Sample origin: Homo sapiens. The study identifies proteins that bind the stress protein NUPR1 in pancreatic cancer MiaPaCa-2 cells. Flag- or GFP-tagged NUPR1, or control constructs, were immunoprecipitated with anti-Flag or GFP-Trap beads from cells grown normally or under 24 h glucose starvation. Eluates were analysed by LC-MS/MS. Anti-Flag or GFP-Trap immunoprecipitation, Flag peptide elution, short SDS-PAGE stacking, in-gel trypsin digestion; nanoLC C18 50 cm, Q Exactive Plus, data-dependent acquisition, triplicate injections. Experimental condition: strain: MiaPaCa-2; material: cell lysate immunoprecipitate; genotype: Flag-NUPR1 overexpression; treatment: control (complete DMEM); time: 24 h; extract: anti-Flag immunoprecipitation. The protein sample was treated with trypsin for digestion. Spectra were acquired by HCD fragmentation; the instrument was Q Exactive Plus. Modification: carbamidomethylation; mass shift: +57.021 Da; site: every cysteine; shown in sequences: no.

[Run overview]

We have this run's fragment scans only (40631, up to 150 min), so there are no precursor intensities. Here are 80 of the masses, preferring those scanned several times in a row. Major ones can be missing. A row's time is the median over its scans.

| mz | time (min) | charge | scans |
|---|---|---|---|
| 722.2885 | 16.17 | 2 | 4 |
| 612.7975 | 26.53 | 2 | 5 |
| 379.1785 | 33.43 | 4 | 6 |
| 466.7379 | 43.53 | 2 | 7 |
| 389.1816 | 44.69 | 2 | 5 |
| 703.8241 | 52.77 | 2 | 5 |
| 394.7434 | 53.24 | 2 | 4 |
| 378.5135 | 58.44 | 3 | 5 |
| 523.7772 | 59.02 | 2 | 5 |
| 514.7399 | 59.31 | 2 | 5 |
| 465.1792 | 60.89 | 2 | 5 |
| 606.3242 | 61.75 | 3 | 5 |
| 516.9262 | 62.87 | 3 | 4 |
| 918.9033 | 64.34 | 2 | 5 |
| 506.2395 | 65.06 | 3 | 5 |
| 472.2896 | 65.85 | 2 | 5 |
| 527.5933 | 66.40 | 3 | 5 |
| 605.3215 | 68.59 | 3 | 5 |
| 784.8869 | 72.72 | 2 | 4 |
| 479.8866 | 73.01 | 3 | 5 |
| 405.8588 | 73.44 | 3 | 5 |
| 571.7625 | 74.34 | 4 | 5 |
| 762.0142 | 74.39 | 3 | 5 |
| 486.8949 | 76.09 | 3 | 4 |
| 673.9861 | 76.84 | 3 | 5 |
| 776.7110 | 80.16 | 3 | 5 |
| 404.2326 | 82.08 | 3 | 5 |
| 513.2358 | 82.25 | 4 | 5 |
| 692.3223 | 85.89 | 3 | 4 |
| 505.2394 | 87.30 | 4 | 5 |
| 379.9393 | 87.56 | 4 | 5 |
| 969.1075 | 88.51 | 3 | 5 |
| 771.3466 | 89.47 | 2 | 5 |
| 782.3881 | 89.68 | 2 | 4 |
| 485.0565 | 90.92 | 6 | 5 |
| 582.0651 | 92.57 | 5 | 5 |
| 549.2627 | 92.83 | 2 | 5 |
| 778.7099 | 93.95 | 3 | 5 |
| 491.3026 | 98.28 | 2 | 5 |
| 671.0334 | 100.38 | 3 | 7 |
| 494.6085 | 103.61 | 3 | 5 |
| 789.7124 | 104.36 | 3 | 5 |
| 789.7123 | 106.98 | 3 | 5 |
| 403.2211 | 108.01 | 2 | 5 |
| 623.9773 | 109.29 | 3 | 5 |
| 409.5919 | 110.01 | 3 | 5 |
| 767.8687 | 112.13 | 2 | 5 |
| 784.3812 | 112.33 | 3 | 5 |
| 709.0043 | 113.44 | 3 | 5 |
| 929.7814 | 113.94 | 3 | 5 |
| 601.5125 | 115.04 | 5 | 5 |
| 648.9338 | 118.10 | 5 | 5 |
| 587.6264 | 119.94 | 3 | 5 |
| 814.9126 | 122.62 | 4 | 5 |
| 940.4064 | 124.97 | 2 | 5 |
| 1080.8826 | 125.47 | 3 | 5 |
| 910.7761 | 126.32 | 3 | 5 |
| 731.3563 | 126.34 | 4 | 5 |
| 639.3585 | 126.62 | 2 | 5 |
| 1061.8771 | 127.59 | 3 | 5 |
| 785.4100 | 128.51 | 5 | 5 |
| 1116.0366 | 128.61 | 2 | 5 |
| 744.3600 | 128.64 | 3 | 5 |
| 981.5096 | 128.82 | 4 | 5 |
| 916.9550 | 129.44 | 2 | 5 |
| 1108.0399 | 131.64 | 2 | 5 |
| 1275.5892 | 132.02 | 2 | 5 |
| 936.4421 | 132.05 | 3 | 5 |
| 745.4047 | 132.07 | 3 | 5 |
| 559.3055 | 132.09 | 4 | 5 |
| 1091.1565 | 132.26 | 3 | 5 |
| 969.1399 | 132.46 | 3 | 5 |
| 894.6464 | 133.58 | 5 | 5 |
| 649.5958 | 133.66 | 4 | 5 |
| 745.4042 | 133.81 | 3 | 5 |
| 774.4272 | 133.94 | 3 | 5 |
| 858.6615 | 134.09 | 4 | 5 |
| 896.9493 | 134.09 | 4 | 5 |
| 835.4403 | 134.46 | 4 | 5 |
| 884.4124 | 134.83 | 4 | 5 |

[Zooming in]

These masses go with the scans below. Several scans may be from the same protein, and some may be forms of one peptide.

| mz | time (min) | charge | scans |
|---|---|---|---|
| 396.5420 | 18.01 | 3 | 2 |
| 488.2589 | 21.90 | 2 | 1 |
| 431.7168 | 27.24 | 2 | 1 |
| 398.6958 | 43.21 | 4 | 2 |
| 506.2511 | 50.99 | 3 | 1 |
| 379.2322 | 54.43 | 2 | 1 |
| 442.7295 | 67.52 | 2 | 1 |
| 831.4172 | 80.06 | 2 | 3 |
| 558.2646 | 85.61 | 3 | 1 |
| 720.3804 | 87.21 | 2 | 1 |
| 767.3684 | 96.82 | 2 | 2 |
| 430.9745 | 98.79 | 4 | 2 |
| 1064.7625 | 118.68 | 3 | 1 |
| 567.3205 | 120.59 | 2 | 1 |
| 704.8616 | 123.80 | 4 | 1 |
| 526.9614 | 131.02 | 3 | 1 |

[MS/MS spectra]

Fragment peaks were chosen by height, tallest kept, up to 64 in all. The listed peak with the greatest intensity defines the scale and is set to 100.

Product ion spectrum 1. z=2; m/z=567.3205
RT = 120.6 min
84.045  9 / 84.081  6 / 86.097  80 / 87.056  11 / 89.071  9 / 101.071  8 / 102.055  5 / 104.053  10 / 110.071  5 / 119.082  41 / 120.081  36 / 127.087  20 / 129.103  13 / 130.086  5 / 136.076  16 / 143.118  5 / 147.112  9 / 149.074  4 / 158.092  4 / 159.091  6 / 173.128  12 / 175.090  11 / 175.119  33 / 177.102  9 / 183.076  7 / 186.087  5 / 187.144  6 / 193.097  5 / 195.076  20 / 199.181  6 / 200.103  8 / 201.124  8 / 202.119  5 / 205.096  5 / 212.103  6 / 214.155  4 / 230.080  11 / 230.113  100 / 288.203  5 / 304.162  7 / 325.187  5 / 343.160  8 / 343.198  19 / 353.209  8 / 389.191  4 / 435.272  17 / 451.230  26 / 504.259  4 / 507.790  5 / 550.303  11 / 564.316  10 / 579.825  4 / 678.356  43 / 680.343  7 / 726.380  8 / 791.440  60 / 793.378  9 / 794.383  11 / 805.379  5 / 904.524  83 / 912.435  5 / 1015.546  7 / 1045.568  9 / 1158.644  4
Putative IDs:
* TQIIQDFLR	99%
Source protein: DNA ligase 3 (LIG3, P49916)
What each peak is: 230.113 -> b2; 904.524 -> y7; 86.097 -> Imm-L/I; 791.440 -> y6; 678.356 -> y5; 120.081 -> Imm-F; 175.119 -> y1; 343.198 -> b3; 435.272 -> y3; 550.303 -> y4; 84.045 -> Imm-Q-NH3; 101.071 -> Imm-Q; 212.103 -> b2-H2O; 288.203 -> y2; 202.119 -> a2; 325.187 -> b3-H2O; 507.790 -> y8-H2O^2; 158.092 -> y1-NH3

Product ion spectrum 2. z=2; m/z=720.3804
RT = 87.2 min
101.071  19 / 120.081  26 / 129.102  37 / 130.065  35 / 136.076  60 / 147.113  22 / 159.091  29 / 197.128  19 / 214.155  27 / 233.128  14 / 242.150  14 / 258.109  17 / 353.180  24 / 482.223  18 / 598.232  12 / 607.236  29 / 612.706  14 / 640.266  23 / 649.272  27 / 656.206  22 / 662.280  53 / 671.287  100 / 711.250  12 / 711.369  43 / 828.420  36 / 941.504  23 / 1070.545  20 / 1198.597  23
Putative IDs:
* QLQEIFENYKK	99%
Source protein: Nucleoprotein TPR (TPR, P12270)
What each peak is: 136.076 -> Imm-Y; 711.369 -> p-H2O^2; 129.102 -> y1-H2O; 828.420 -> y6; 214.155 -> a2; 120.081 -> Imm-F; 353.180 -> b3-NH3; 941.504 -> y7; 1198.597 -> y9; 147.113 -> y1; 1070.545 -> y8; 101.071 -> a1; 482.223 -> b4-NH3; 258.109 -> int. QE; 242.150 -> b2

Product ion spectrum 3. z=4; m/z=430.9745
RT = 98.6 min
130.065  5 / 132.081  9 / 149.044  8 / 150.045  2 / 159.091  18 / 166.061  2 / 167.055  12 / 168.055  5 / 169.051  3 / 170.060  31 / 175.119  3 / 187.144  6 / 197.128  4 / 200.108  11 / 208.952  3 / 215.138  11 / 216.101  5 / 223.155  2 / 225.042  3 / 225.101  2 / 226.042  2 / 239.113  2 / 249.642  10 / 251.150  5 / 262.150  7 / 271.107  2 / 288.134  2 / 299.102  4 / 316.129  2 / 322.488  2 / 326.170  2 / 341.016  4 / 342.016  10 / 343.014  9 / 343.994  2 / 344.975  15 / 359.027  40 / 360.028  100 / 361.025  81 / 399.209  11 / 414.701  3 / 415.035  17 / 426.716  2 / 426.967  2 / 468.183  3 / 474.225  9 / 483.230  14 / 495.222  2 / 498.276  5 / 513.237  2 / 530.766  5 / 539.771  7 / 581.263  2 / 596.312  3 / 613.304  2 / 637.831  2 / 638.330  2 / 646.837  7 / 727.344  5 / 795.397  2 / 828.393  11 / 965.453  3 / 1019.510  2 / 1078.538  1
Putative IDs:
* WELTILHTNDVHSR	99%
Source protein: 5'-nucleotidase (NT5E, P21589)
What each peak is: 159.091 -> Imm-W; 483.230 -> y8^2; 828.393 -> y7; 200.108 -> y3^2; 399.209 -> y3; 249.642 -> y4^2; 474.225 -> y8-H2O^2; 262.150 -> y2; 539.771 -> y9^2; 646.837 -> y11^2; 727.344 -> y6; 498.276 -> y4; 530.766 -> y9-H2O^2; 965.453 -> y8; 468.183 -> int. HTND; 175.119 -> y1; 596.312 -> y10^2; 414.701 -> y7^2; 638.330 -> y11-H2O^2 13C; 322.488 -> y8^3; 637.831 -> y11-H2O^2; 613.304 -> y5; 288.134 -> a2; 316.129 -> b2; 426.967 -> p-NH3^4 13C; 426.716 -> p-NH3^4; 1078.538 -> y9

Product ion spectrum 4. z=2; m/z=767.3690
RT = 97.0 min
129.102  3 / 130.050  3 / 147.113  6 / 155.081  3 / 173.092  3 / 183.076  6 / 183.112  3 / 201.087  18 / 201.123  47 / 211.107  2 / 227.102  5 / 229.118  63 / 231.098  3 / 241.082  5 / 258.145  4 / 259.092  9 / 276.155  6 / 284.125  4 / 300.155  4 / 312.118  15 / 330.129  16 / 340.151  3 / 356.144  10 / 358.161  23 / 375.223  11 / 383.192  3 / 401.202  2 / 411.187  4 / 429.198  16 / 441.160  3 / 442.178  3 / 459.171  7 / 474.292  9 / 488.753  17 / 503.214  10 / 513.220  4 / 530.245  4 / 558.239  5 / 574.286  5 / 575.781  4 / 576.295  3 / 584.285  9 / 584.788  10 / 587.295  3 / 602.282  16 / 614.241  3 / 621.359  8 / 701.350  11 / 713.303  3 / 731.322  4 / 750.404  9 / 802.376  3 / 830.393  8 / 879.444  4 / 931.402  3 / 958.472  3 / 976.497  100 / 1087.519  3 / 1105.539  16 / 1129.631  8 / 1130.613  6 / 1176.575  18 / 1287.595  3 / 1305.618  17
Putative IDs:
* VEEAEPEEFVVEK	99%
Source protein: Chromobox protein homolog 3 (CBX3, Q13185)
What each peak is: 976.497 -> y8; 229.118 -> b2; 201.123 -> a2; 358.161 -> b3; 1176.575 -> y10; 201.087 -> int. EA; 1305.618 -> y11; 488.753 -> y8^2; 1105.539 -> y9; 429.198 -> b4; 330.129 -> int. EEA; 602.282 -> int. PEEFV; 312.118 -> int. EEA-H2O; 701.350 -> int. PEEFVV; 375.223 -> y3; 356.144 -> int. EPE; 503.214 -> int. PEEF; 259.092 -> int. EE; 474.292 -> y4; 750.404 -> y6; 621.359 -> y5; 459.171 -> int. EEAE; 276.155 -> y2; 147.113 -> y1; 183.076 -> int. EA-H2O; 241.082 -> int. EE-H2O; 227.102 -> int. EP; 558.239 -> b5; 530.245 -> a5; 258.145 -> y2-H2O; 879.444 -> y7; 411.187 -> b4-H2O; 1087.519 -> y9-H2O; 129.102 -> y1-H2O; 340.151 -> b3-H2O; 173.092 -> int. EA-CO; 231.098 -> int. EE-CO; 401.202 -> a4; 211.107 -> b2-H2O

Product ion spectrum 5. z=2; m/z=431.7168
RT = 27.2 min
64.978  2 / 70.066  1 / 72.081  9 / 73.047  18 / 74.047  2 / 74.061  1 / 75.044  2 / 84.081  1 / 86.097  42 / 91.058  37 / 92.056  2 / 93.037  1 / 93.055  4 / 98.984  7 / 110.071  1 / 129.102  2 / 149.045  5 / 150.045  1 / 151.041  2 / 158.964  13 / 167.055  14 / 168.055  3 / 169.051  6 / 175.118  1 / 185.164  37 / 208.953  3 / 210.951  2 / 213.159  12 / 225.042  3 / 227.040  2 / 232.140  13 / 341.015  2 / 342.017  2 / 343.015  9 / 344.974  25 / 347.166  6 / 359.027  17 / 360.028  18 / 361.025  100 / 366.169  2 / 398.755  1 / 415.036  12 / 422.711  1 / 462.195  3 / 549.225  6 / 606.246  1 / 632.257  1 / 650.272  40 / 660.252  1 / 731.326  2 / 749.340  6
Putative IDs:
* IVTSDDGR	99%
Source protein: 5'-nucleotidase (NT5E, P21589)
What each peak is: 86.097 -> Imm-L/I; 650.272 -> y6; 185.164 -> a2; 232.140 -> y2; 213.159 -> b2; 72.081 -> Imm-V; 549.225 -> y5; 749.340 -> y7; 347.166 -> y3; 462.195 -> y4; 366.169 -> y7-H2O^2; 731.326 -> y7-H2O; 74.061 -> Imm-T; 632.257 -> y6-H2O; 175.118 -> y1; 422.711 -> p-H2O^2

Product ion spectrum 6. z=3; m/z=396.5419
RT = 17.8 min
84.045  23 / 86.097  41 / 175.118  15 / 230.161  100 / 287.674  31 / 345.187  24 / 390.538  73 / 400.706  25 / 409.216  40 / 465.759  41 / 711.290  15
Putative IDs:
* QELQDDKRR	99%
Source protein: Nucleoprotein TPR (TPR, P12270)
What each peak is: 230.161 -> y3^2; 390.538 -> p-H2O^3; 86.097 -> Imm-L/I; 465.759 -> y7^2; 409.216 -> y6^2; 287.674 -> y4^2; 400.706 -> y6-NH3^2; 345.187 -> y5^2; 84.045 -> Imm-E-H2O; 175.118 -> y1; 711.290 -> b6-H2O

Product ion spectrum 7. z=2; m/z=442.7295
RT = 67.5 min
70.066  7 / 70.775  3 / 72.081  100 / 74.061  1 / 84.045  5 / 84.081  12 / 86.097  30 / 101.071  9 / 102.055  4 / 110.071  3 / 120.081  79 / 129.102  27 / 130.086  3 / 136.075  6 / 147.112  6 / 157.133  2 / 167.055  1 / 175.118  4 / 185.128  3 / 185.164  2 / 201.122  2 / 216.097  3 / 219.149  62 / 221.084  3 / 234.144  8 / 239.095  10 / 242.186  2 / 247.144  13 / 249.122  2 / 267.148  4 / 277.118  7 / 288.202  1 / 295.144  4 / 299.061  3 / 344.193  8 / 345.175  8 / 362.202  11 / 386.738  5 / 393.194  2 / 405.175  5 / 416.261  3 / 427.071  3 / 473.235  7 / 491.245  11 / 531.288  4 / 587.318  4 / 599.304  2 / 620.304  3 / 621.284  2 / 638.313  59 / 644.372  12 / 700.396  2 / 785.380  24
Putative IDs:
* VFFEQSK	99%
Source protein: DNA ligase 3 (LIG3, P49916)
What each peak is: 72.081 -> Imm-V; 120.081 -> Imm-F; 219.149 -> a2; 638.313 -> y5; 129.102 -> y1-H2O; 785.380 -> y6; 247.144 -> b2; 84.081 -> Imm-K-NH3; 362.202 -> y3; 491.245 -> y4; 101.071 -> Imm-Q; 234.144 -> y2; 345.175 -> y3-NH3; 344.193 -> y3-H2O; 473.235 -> y4-H2O; 277.118 -> int. FE; 147.112 -> y1; 84.045 -> Imm-E-H2O; 405.175 -> int. FEQ; 102.055 -> Imm-E; 267.148 -> int. FF-CO; 295.144 -> int. FF; 130.086 -> y1-NH3; 620.304 -> y5-H2O; 216.097 -> int. QS; 621.284 -> y5-NH3; 249.122 -> int. FE-CO; 393.194 -> y6^2

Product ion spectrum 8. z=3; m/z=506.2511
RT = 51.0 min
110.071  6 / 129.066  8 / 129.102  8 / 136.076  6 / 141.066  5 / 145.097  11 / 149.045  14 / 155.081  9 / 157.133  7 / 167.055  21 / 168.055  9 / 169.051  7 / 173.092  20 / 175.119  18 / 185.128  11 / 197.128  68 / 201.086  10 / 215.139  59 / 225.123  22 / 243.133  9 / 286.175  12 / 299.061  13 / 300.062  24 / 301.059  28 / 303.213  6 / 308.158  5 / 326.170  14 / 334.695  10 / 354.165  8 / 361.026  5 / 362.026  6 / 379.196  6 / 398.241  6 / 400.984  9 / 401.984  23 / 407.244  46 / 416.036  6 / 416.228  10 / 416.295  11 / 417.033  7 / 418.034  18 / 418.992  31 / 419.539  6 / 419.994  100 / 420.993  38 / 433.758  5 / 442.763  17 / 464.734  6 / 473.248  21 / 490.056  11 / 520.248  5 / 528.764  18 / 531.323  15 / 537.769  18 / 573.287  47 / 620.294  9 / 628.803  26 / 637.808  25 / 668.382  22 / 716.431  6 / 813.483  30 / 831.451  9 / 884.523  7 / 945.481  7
Putative IDs:
* ELEAENYHDIKR	99%
Source protein: Spectrin beta chain, non-erythrocytic 1 (SPTBN1, Q01082)
What each peak is: 215.139 -> a2; 573.287 -> y9^2; 628.803 -> y10-H2O^2; 637.808 -> y10^2; 225.123 -> b2-H2O; 668.382 -> y5; 473.248 -> y7^2; 175.119 -> y1; 537.769 -> y8^2; 528.764 -> y8-H2O^2; 531.323 -> y4; 416.295 -> y3; 334.695 -> y5^2; 416.228 -> y6^2; 243.133 -> b2; 831.451 -> y6; 354.165 -> b3-H2O; 945.481 -> y7; 110.071 -> Imm-H; 303.213 -> y2; 464.734 -> y7-NH3^2; 136.076 -> Imm-Y

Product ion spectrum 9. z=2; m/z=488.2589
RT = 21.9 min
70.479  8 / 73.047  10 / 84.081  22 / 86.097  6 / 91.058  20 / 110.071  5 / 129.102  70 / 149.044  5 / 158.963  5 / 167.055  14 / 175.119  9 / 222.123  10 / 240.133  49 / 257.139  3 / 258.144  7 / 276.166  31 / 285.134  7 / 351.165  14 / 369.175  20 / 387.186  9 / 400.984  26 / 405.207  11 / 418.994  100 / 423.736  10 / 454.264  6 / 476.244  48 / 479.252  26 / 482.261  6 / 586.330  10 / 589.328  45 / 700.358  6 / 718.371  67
Putative IDs:
* EKEIAETR	99%
Source protein: Nucleoprotein TPR (TPR, P12270)
What each peak is: 718.371 -> y6; 240.133 -> b2-H2O; 476.244 -> y4; 589.328 -> y5; 276.166 -> y2; 479.252 -> p-H2O^2; 84.081 -> Imm-K-NH3; 369.175 -> b3-H2O; 405.207 -> y3; 423.736 -> y7^2; 387.186 -> b3; 175.119 -> y1; 258.144 -> b2; 482.261 -> b4-H2O; 86.097 -> Imm-L/I

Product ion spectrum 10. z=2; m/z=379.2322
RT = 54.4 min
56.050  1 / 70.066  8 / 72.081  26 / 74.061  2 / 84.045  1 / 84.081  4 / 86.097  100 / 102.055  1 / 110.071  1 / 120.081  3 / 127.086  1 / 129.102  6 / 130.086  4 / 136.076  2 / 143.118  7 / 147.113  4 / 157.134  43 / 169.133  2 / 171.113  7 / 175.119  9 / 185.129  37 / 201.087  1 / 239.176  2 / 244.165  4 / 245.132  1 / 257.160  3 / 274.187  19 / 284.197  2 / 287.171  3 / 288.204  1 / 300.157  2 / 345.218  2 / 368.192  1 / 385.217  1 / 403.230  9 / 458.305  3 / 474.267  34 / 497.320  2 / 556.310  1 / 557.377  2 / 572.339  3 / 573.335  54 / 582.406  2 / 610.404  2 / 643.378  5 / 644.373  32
Putative IDs:
* LAVAEVR	99%
Source protein: Nucleoprotein TPR (TPR, P12270)
What each peak is: 86.097 -> Imm-L/I; 573.335 -> y5; 157.134 -> a2; 185.129 -> b2; 474.267 -> y4; 644.373 -> y6; 72.081 -> Imm-V; 274.187 -> y2; 175.119 -> y1; 403.230 -> y3; 143.118 -> int. AV-CO; 171.113 -> int. AV; 257.160 -> y2-NH3; 287.171 -> y5^2; 300.157 -> int. VAE; 284.197 -> b3; 84.045 -> Imm-E-H2O; 102.055 -> Imm-E; 201.087 -> int. AE; 556.310 -> y5-NH3; 385.217 -> y3-H2O

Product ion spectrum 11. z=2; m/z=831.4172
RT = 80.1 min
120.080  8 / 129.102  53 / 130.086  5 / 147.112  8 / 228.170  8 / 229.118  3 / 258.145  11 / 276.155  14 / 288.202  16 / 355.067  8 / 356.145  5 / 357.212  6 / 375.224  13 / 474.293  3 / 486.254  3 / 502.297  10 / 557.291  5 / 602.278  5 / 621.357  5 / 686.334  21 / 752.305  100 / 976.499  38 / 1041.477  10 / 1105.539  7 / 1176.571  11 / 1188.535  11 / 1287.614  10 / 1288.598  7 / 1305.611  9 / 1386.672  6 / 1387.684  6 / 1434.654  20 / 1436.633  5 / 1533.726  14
Compared with scan 4, the neutral mass is about 128.10 Da heavier. Shared peaks include that scan's y2, y3, y4, y5, y8, y9, y10 and y11. Shifted by that mass: scan 4's b2 to 357.212 (b3 here), b3 to 486.254 (b4 here), b4 to 557.291 (b5 here), b5 to 686.334 (b6 here).
Putative IDs:
* KVEEAEPEEFVVEK	99%
Source protein: Chromobox protein homolog 3 (CBX3, Q13185)
What each peak is: 129.102 -> y1-H2O; 976.499 -> y8; 686.334 -> b6; 1434.654 -> y12; 1533.726 -> y13; 276.155 -> y2; 375.224 -> y3; 258.145 -> y2-H2O; 1188.535 -> b10; 1176.571 -> y10; 1287.614 -> b11; 1041.477 -> b9; 1305.611 -> y11; 147.112 -> y1; 120.080 -> Imm-F; 228.170 -> b2; 1288.598 -> y11-NH3; 1105.539 -> y9; 357.212 -> b3; 1387.684 -> b12 13C; 1386.672 -> b12; 621.357 -> y5; 130.086 -> y1-NH3; 602.278 -> int. PEEFV; 557.291 -> b5; 356.145 -> int. EPE; 474.293 -> y4; 486.254 -> b4; 229.118 -> int. VE

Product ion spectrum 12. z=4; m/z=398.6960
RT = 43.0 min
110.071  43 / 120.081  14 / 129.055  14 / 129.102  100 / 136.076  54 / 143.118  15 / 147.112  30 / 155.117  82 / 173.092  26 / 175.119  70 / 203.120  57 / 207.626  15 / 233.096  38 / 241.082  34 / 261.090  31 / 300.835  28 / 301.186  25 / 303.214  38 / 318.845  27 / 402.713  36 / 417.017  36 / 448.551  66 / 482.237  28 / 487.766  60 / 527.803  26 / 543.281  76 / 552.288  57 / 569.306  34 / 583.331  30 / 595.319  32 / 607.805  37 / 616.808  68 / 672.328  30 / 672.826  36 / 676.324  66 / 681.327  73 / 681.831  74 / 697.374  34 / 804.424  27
Putative IDs:
* VMEEEGLKDEEKR	99%
Source protein: Serine/threonine-protein kinase 38 (STK38, Q15208)
What each peak is: 681.831 -> y11^2 13C; 681.327 -> y11^2; 175.119 -> y1; 616.808 -> y10^2; 676.324 -> y5; 487.766 -> y8^2; 552.288 -> y9^2; 203.120 -> a2; 233.096 -> int. ME-CO; 303.214 -> y2; 607.805 -> y10-H2O^2; 402.713 -> y6^2; 672.826 -> y11-H2O^2 13C; 261.090 -> int. ME; 672.328 -> y11-H2O^2; 804.424 -> y6; 207.626 -> y3-H2O^2

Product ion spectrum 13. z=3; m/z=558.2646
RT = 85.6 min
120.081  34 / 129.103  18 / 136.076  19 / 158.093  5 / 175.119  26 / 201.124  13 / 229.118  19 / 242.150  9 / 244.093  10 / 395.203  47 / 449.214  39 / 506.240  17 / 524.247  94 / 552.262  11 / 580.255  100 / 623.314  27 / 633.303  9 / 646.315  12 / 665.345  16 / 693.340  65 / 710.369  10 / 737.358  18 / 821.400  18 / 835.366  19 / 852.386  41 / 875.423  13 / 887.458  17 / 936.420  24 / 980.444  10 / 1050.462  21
Putative IDs:
* RYEMLQDNVEGYR	99%
Source protein: Nucleoprotein TPR (TPR, P12270)
What each peak is: 580.255 -> b4; 524.247 -> y4; 693.340 -> b5; 395.203 -> y3; 852.386 -> y7; 449.214 -> b3; 623.314 -> y5; 175.119 -> y1; 936.420 -> b7; 1050.462 -> b8; 136.076 -> Imm-Y; 835.366 -> y7-NH3; 229.118 -> int. VE; 821.400 -> b6; 737.358 -> y6; 506.240 -> y4-H2O; 665.345 -> a5; 201.124 -> int. VE-CO; 552.262 -> p-H2O^3; 980.444 -> y8; 244.093 -> int. QD; 242.150 -> int. LQ; 158.093 -> y1-NH3

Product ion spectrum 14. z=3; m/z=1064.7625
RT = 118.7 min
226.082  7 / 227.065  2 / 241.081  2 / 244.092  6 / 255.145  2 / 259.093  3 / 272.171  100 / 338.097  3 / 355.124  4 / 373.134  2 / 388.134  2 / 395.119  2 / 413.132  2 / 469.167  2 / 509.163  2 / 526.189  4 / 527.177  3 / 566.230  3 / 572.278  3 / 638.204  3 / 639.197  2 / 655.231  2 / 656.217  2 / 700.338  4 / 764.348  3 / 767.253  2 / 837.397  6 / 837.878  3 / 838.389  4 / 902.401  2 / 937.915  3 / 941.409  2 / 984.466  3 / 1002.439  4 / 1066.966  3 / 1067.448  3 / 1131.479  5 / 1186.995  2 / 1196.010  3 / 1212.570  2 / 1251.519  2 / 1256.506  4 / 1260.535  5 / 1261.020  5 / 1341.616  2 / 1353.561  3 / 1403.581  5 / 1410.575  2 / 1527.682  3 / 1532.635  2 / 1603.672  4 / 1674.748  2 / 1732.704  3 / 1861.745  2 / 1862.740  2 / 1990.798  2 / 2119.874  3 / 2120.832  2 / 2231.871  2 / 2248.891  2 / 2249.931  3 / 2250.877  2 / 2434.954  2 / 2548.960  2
Putative IDs:
* ENENGEEEEEEAEFGEEDLFHQQGDPR	99%
Source protein: Lamin-B2 (LMNB2, Q03252)
What each peak is: 272.171 -> y2; 226.082 -> b2-H2O; 837.397 -> y7; 244.092 -> b2; 1260.535 -> y21^2; 1131.479 -> y19^2; 526.189 -> b5-H2O; 1002.439 -> y17^2; 700.338 -> y6; 355.124 -> b3-H2O; 1353.561 -> y23^2; 937.915 -> y16^2; 527.177 -> b5-NH3; 837.878 -> y14^2; 764.348 -> y13^2; 1527.682 -> y13; 1196.010 -> y20^2; 259.093 -> int. EE; 572.278 -> y5; 984.466 -> y8; 1066.966 -> y18^2; 373.134 -> b3; 656.217 -> b6-NH3; 655.231 -> b6-H2O; 902.401 -> y15^2; 241.081 -> int. EE-H2O; 1212.570 -> y10; 1674.748 -> y14; 1186.995 -> y20-H2O^2; 1341.616 -> y11; 255.145 -> y2-NH3; 1251.519 -> y21-H2O^2; 1410.575 -> y24^2; 388.134 -> int. EEE; 469.167 -> b4-H2O; 227.065 -> b2-NH3

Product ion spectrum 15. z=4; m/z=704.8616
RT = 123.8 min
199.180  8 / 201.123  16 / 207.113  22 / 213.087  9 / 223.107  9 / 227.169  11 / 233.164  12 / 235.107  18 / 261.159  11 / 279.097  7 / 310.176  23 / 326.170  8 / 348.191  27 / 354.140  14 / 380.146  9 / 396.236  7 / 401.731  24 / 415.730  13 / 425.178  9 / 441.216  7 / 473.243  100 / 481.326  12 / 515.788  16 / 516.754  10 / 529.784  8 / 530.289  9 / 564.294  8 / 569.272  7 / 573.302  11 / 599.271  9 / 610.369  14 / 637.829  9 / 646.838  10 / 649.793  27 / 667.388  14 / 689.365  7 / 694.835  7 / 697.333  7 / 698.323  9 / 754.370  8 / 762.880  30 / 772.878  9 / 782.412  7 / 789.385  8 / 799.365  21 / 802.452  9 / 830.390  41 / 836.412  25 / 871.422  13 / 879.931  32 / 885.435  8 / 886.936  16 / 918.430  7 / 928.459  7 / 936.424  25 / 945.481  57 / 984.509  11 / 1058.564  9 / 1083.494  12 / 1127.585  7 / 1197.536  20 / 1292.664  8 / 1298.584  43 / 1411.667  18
Putative IDs:
* RKPVEGYDISFLITNFHTEQMYK	90%
Source protein: Actin-related protein 2/3 complex subunit 4 (ARPC4, P59998)
What each peak is: 473.243 -> b8^2; 945.481 -> b8; 1298.584 -> y10; 879.931 -> y14^2; 762.880 -> y12^2; 348.191 -> int. ISF; 649.793 -> y10^2; 836.412 -> y13^2; 936.424 -> y7; 310.176 -> y2; 207.113 -> int. SF-CO; 799.365 -> y6; 1197.536 -> y9; 235.107 -> int. SF; 1411.667 -> y11; 201.123 -> int. IS; 667.388 -> b6; 610.369 -> b5; 871.422 -> y14-NH3^2; 415.730 -> b7^2; 481.326 -> b4; 233.164 -> int. FL-CO; 1083.494 -> y8; 261.159 -> int. FL; 573.302 -> b10^2; 646.838 -> b11^2; 1058.564 -> b9; 599.271 -> y9^2; 698.323 -> y5; 530.289 -> b9^2 13C; 637.829 -> b11-H2O^2; 564.294 -> b10-H2O^2; 754.370 -> y12-NH3^2; 326.170 -> int. PVE; 1292.664 -> b11; 529.784 -> b9^2; 569.272 -> y4; 1127.585 -> b10-H2O; 928.459 -> b8-NH3; 697.333 -> y11-H2O^2; 441.216 -> y3; 279.097 -> int. YD

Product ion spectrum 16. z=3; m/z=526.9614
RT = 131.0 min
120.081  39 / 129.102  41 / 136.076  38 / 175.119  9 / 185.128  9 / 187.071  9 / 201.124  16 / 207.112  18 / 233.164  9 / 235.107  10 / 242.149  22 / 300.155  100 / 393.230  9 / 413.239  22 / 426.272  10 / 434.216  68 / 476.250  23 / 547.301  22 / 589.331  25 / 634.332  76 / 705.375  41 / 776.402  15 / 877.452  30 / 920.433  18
Putative IDs:
* YAIQLITAASLVCR	99%
Source protein: RuvB-like 2 (RUVBL2, Q9Y230)
What each peak is: 634.332 -> y5; 434.216 -> y3; 705.375 -> y6; 136.076 -> Imm-Y; 877.452 -> y8; 589.331 -> b5; 476.250 -> b4; 242.149 -> int. IQ; 547.301 -> y4; 207.112 -> a2; 201.124 -> int. SL; 776.402 -> y7; 235.107 -> b2; 426.272 -> int. AIQL; 185.128 -> int. AI; 175.119 -> y1

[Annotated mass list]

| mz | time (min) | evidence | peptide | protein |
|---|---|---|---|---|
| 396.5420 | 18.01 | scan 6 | QELQDDKRR | TPR |
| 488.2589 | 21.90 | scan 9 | EKEIAETR | TPR |
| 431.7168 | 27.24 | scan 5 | IVTSDDGR | NT5E |
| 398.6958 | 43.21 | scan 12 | VMEEEGLKDEEKR | STK38 |
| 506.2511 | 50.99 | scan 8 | ELEAENYHDIKR | SPTBN1 |
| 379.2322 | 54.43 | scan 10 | LAVAEVR | TPR |
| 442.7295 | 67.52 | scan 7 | VFFEQSK | LIG3 |
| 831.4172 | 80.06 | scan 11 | KVEEAEPEEFVVEK | CBX3 |
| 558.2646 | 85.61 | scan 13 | RYEMLQDNVEGYR | TPR |
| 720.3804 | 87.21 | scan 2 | QLQEIFENYKK | TPR |
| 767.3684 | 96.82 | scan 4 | VEEAEPEEFVVEK | CBX3 |
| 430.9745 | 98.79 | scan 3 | WELTILHTNDVHSR | NT5E |
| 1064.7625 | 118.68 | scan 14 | ENENGEEEEEEAEFGEEDLFHQQGDPR | LMNB2 |
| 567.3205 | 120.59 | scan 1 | TQIIQDFLR | LIG3 |
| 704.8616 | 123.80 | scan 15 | RKPVEGYDISFLITNFHTEQMYK | ARPC4 |
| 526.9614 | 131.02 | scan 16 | YAIQLITAASLVCR | RUVBL2 |

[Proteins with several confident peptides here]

- Scans 1 and 7: 2 peptides of DNA ligase 3 (LIG3, P49916). These scans cover residues 283-291 and 356-362 of its 1009 residues.
- Scans 2, 6, 9, 10 and 13: 5 peptides of Nucleoprotein TPR (TPR, P12270). These scans cover residues 674-684, 724-736, 774-780, 1016-1024 and 1206-1213 of its 2363 residues.
- Scans 3 and 5: 2 peptides of 5'-nucleotidase (NT5E, P21589). These scans cover residues 27-40 and 266-273 of its 574 residues.
- Scans 4 and 11: 2 peptides of Chromobox protein homolog 3 (CBX3, Q13185). These scans cover residues 21-34 of its 183 residues.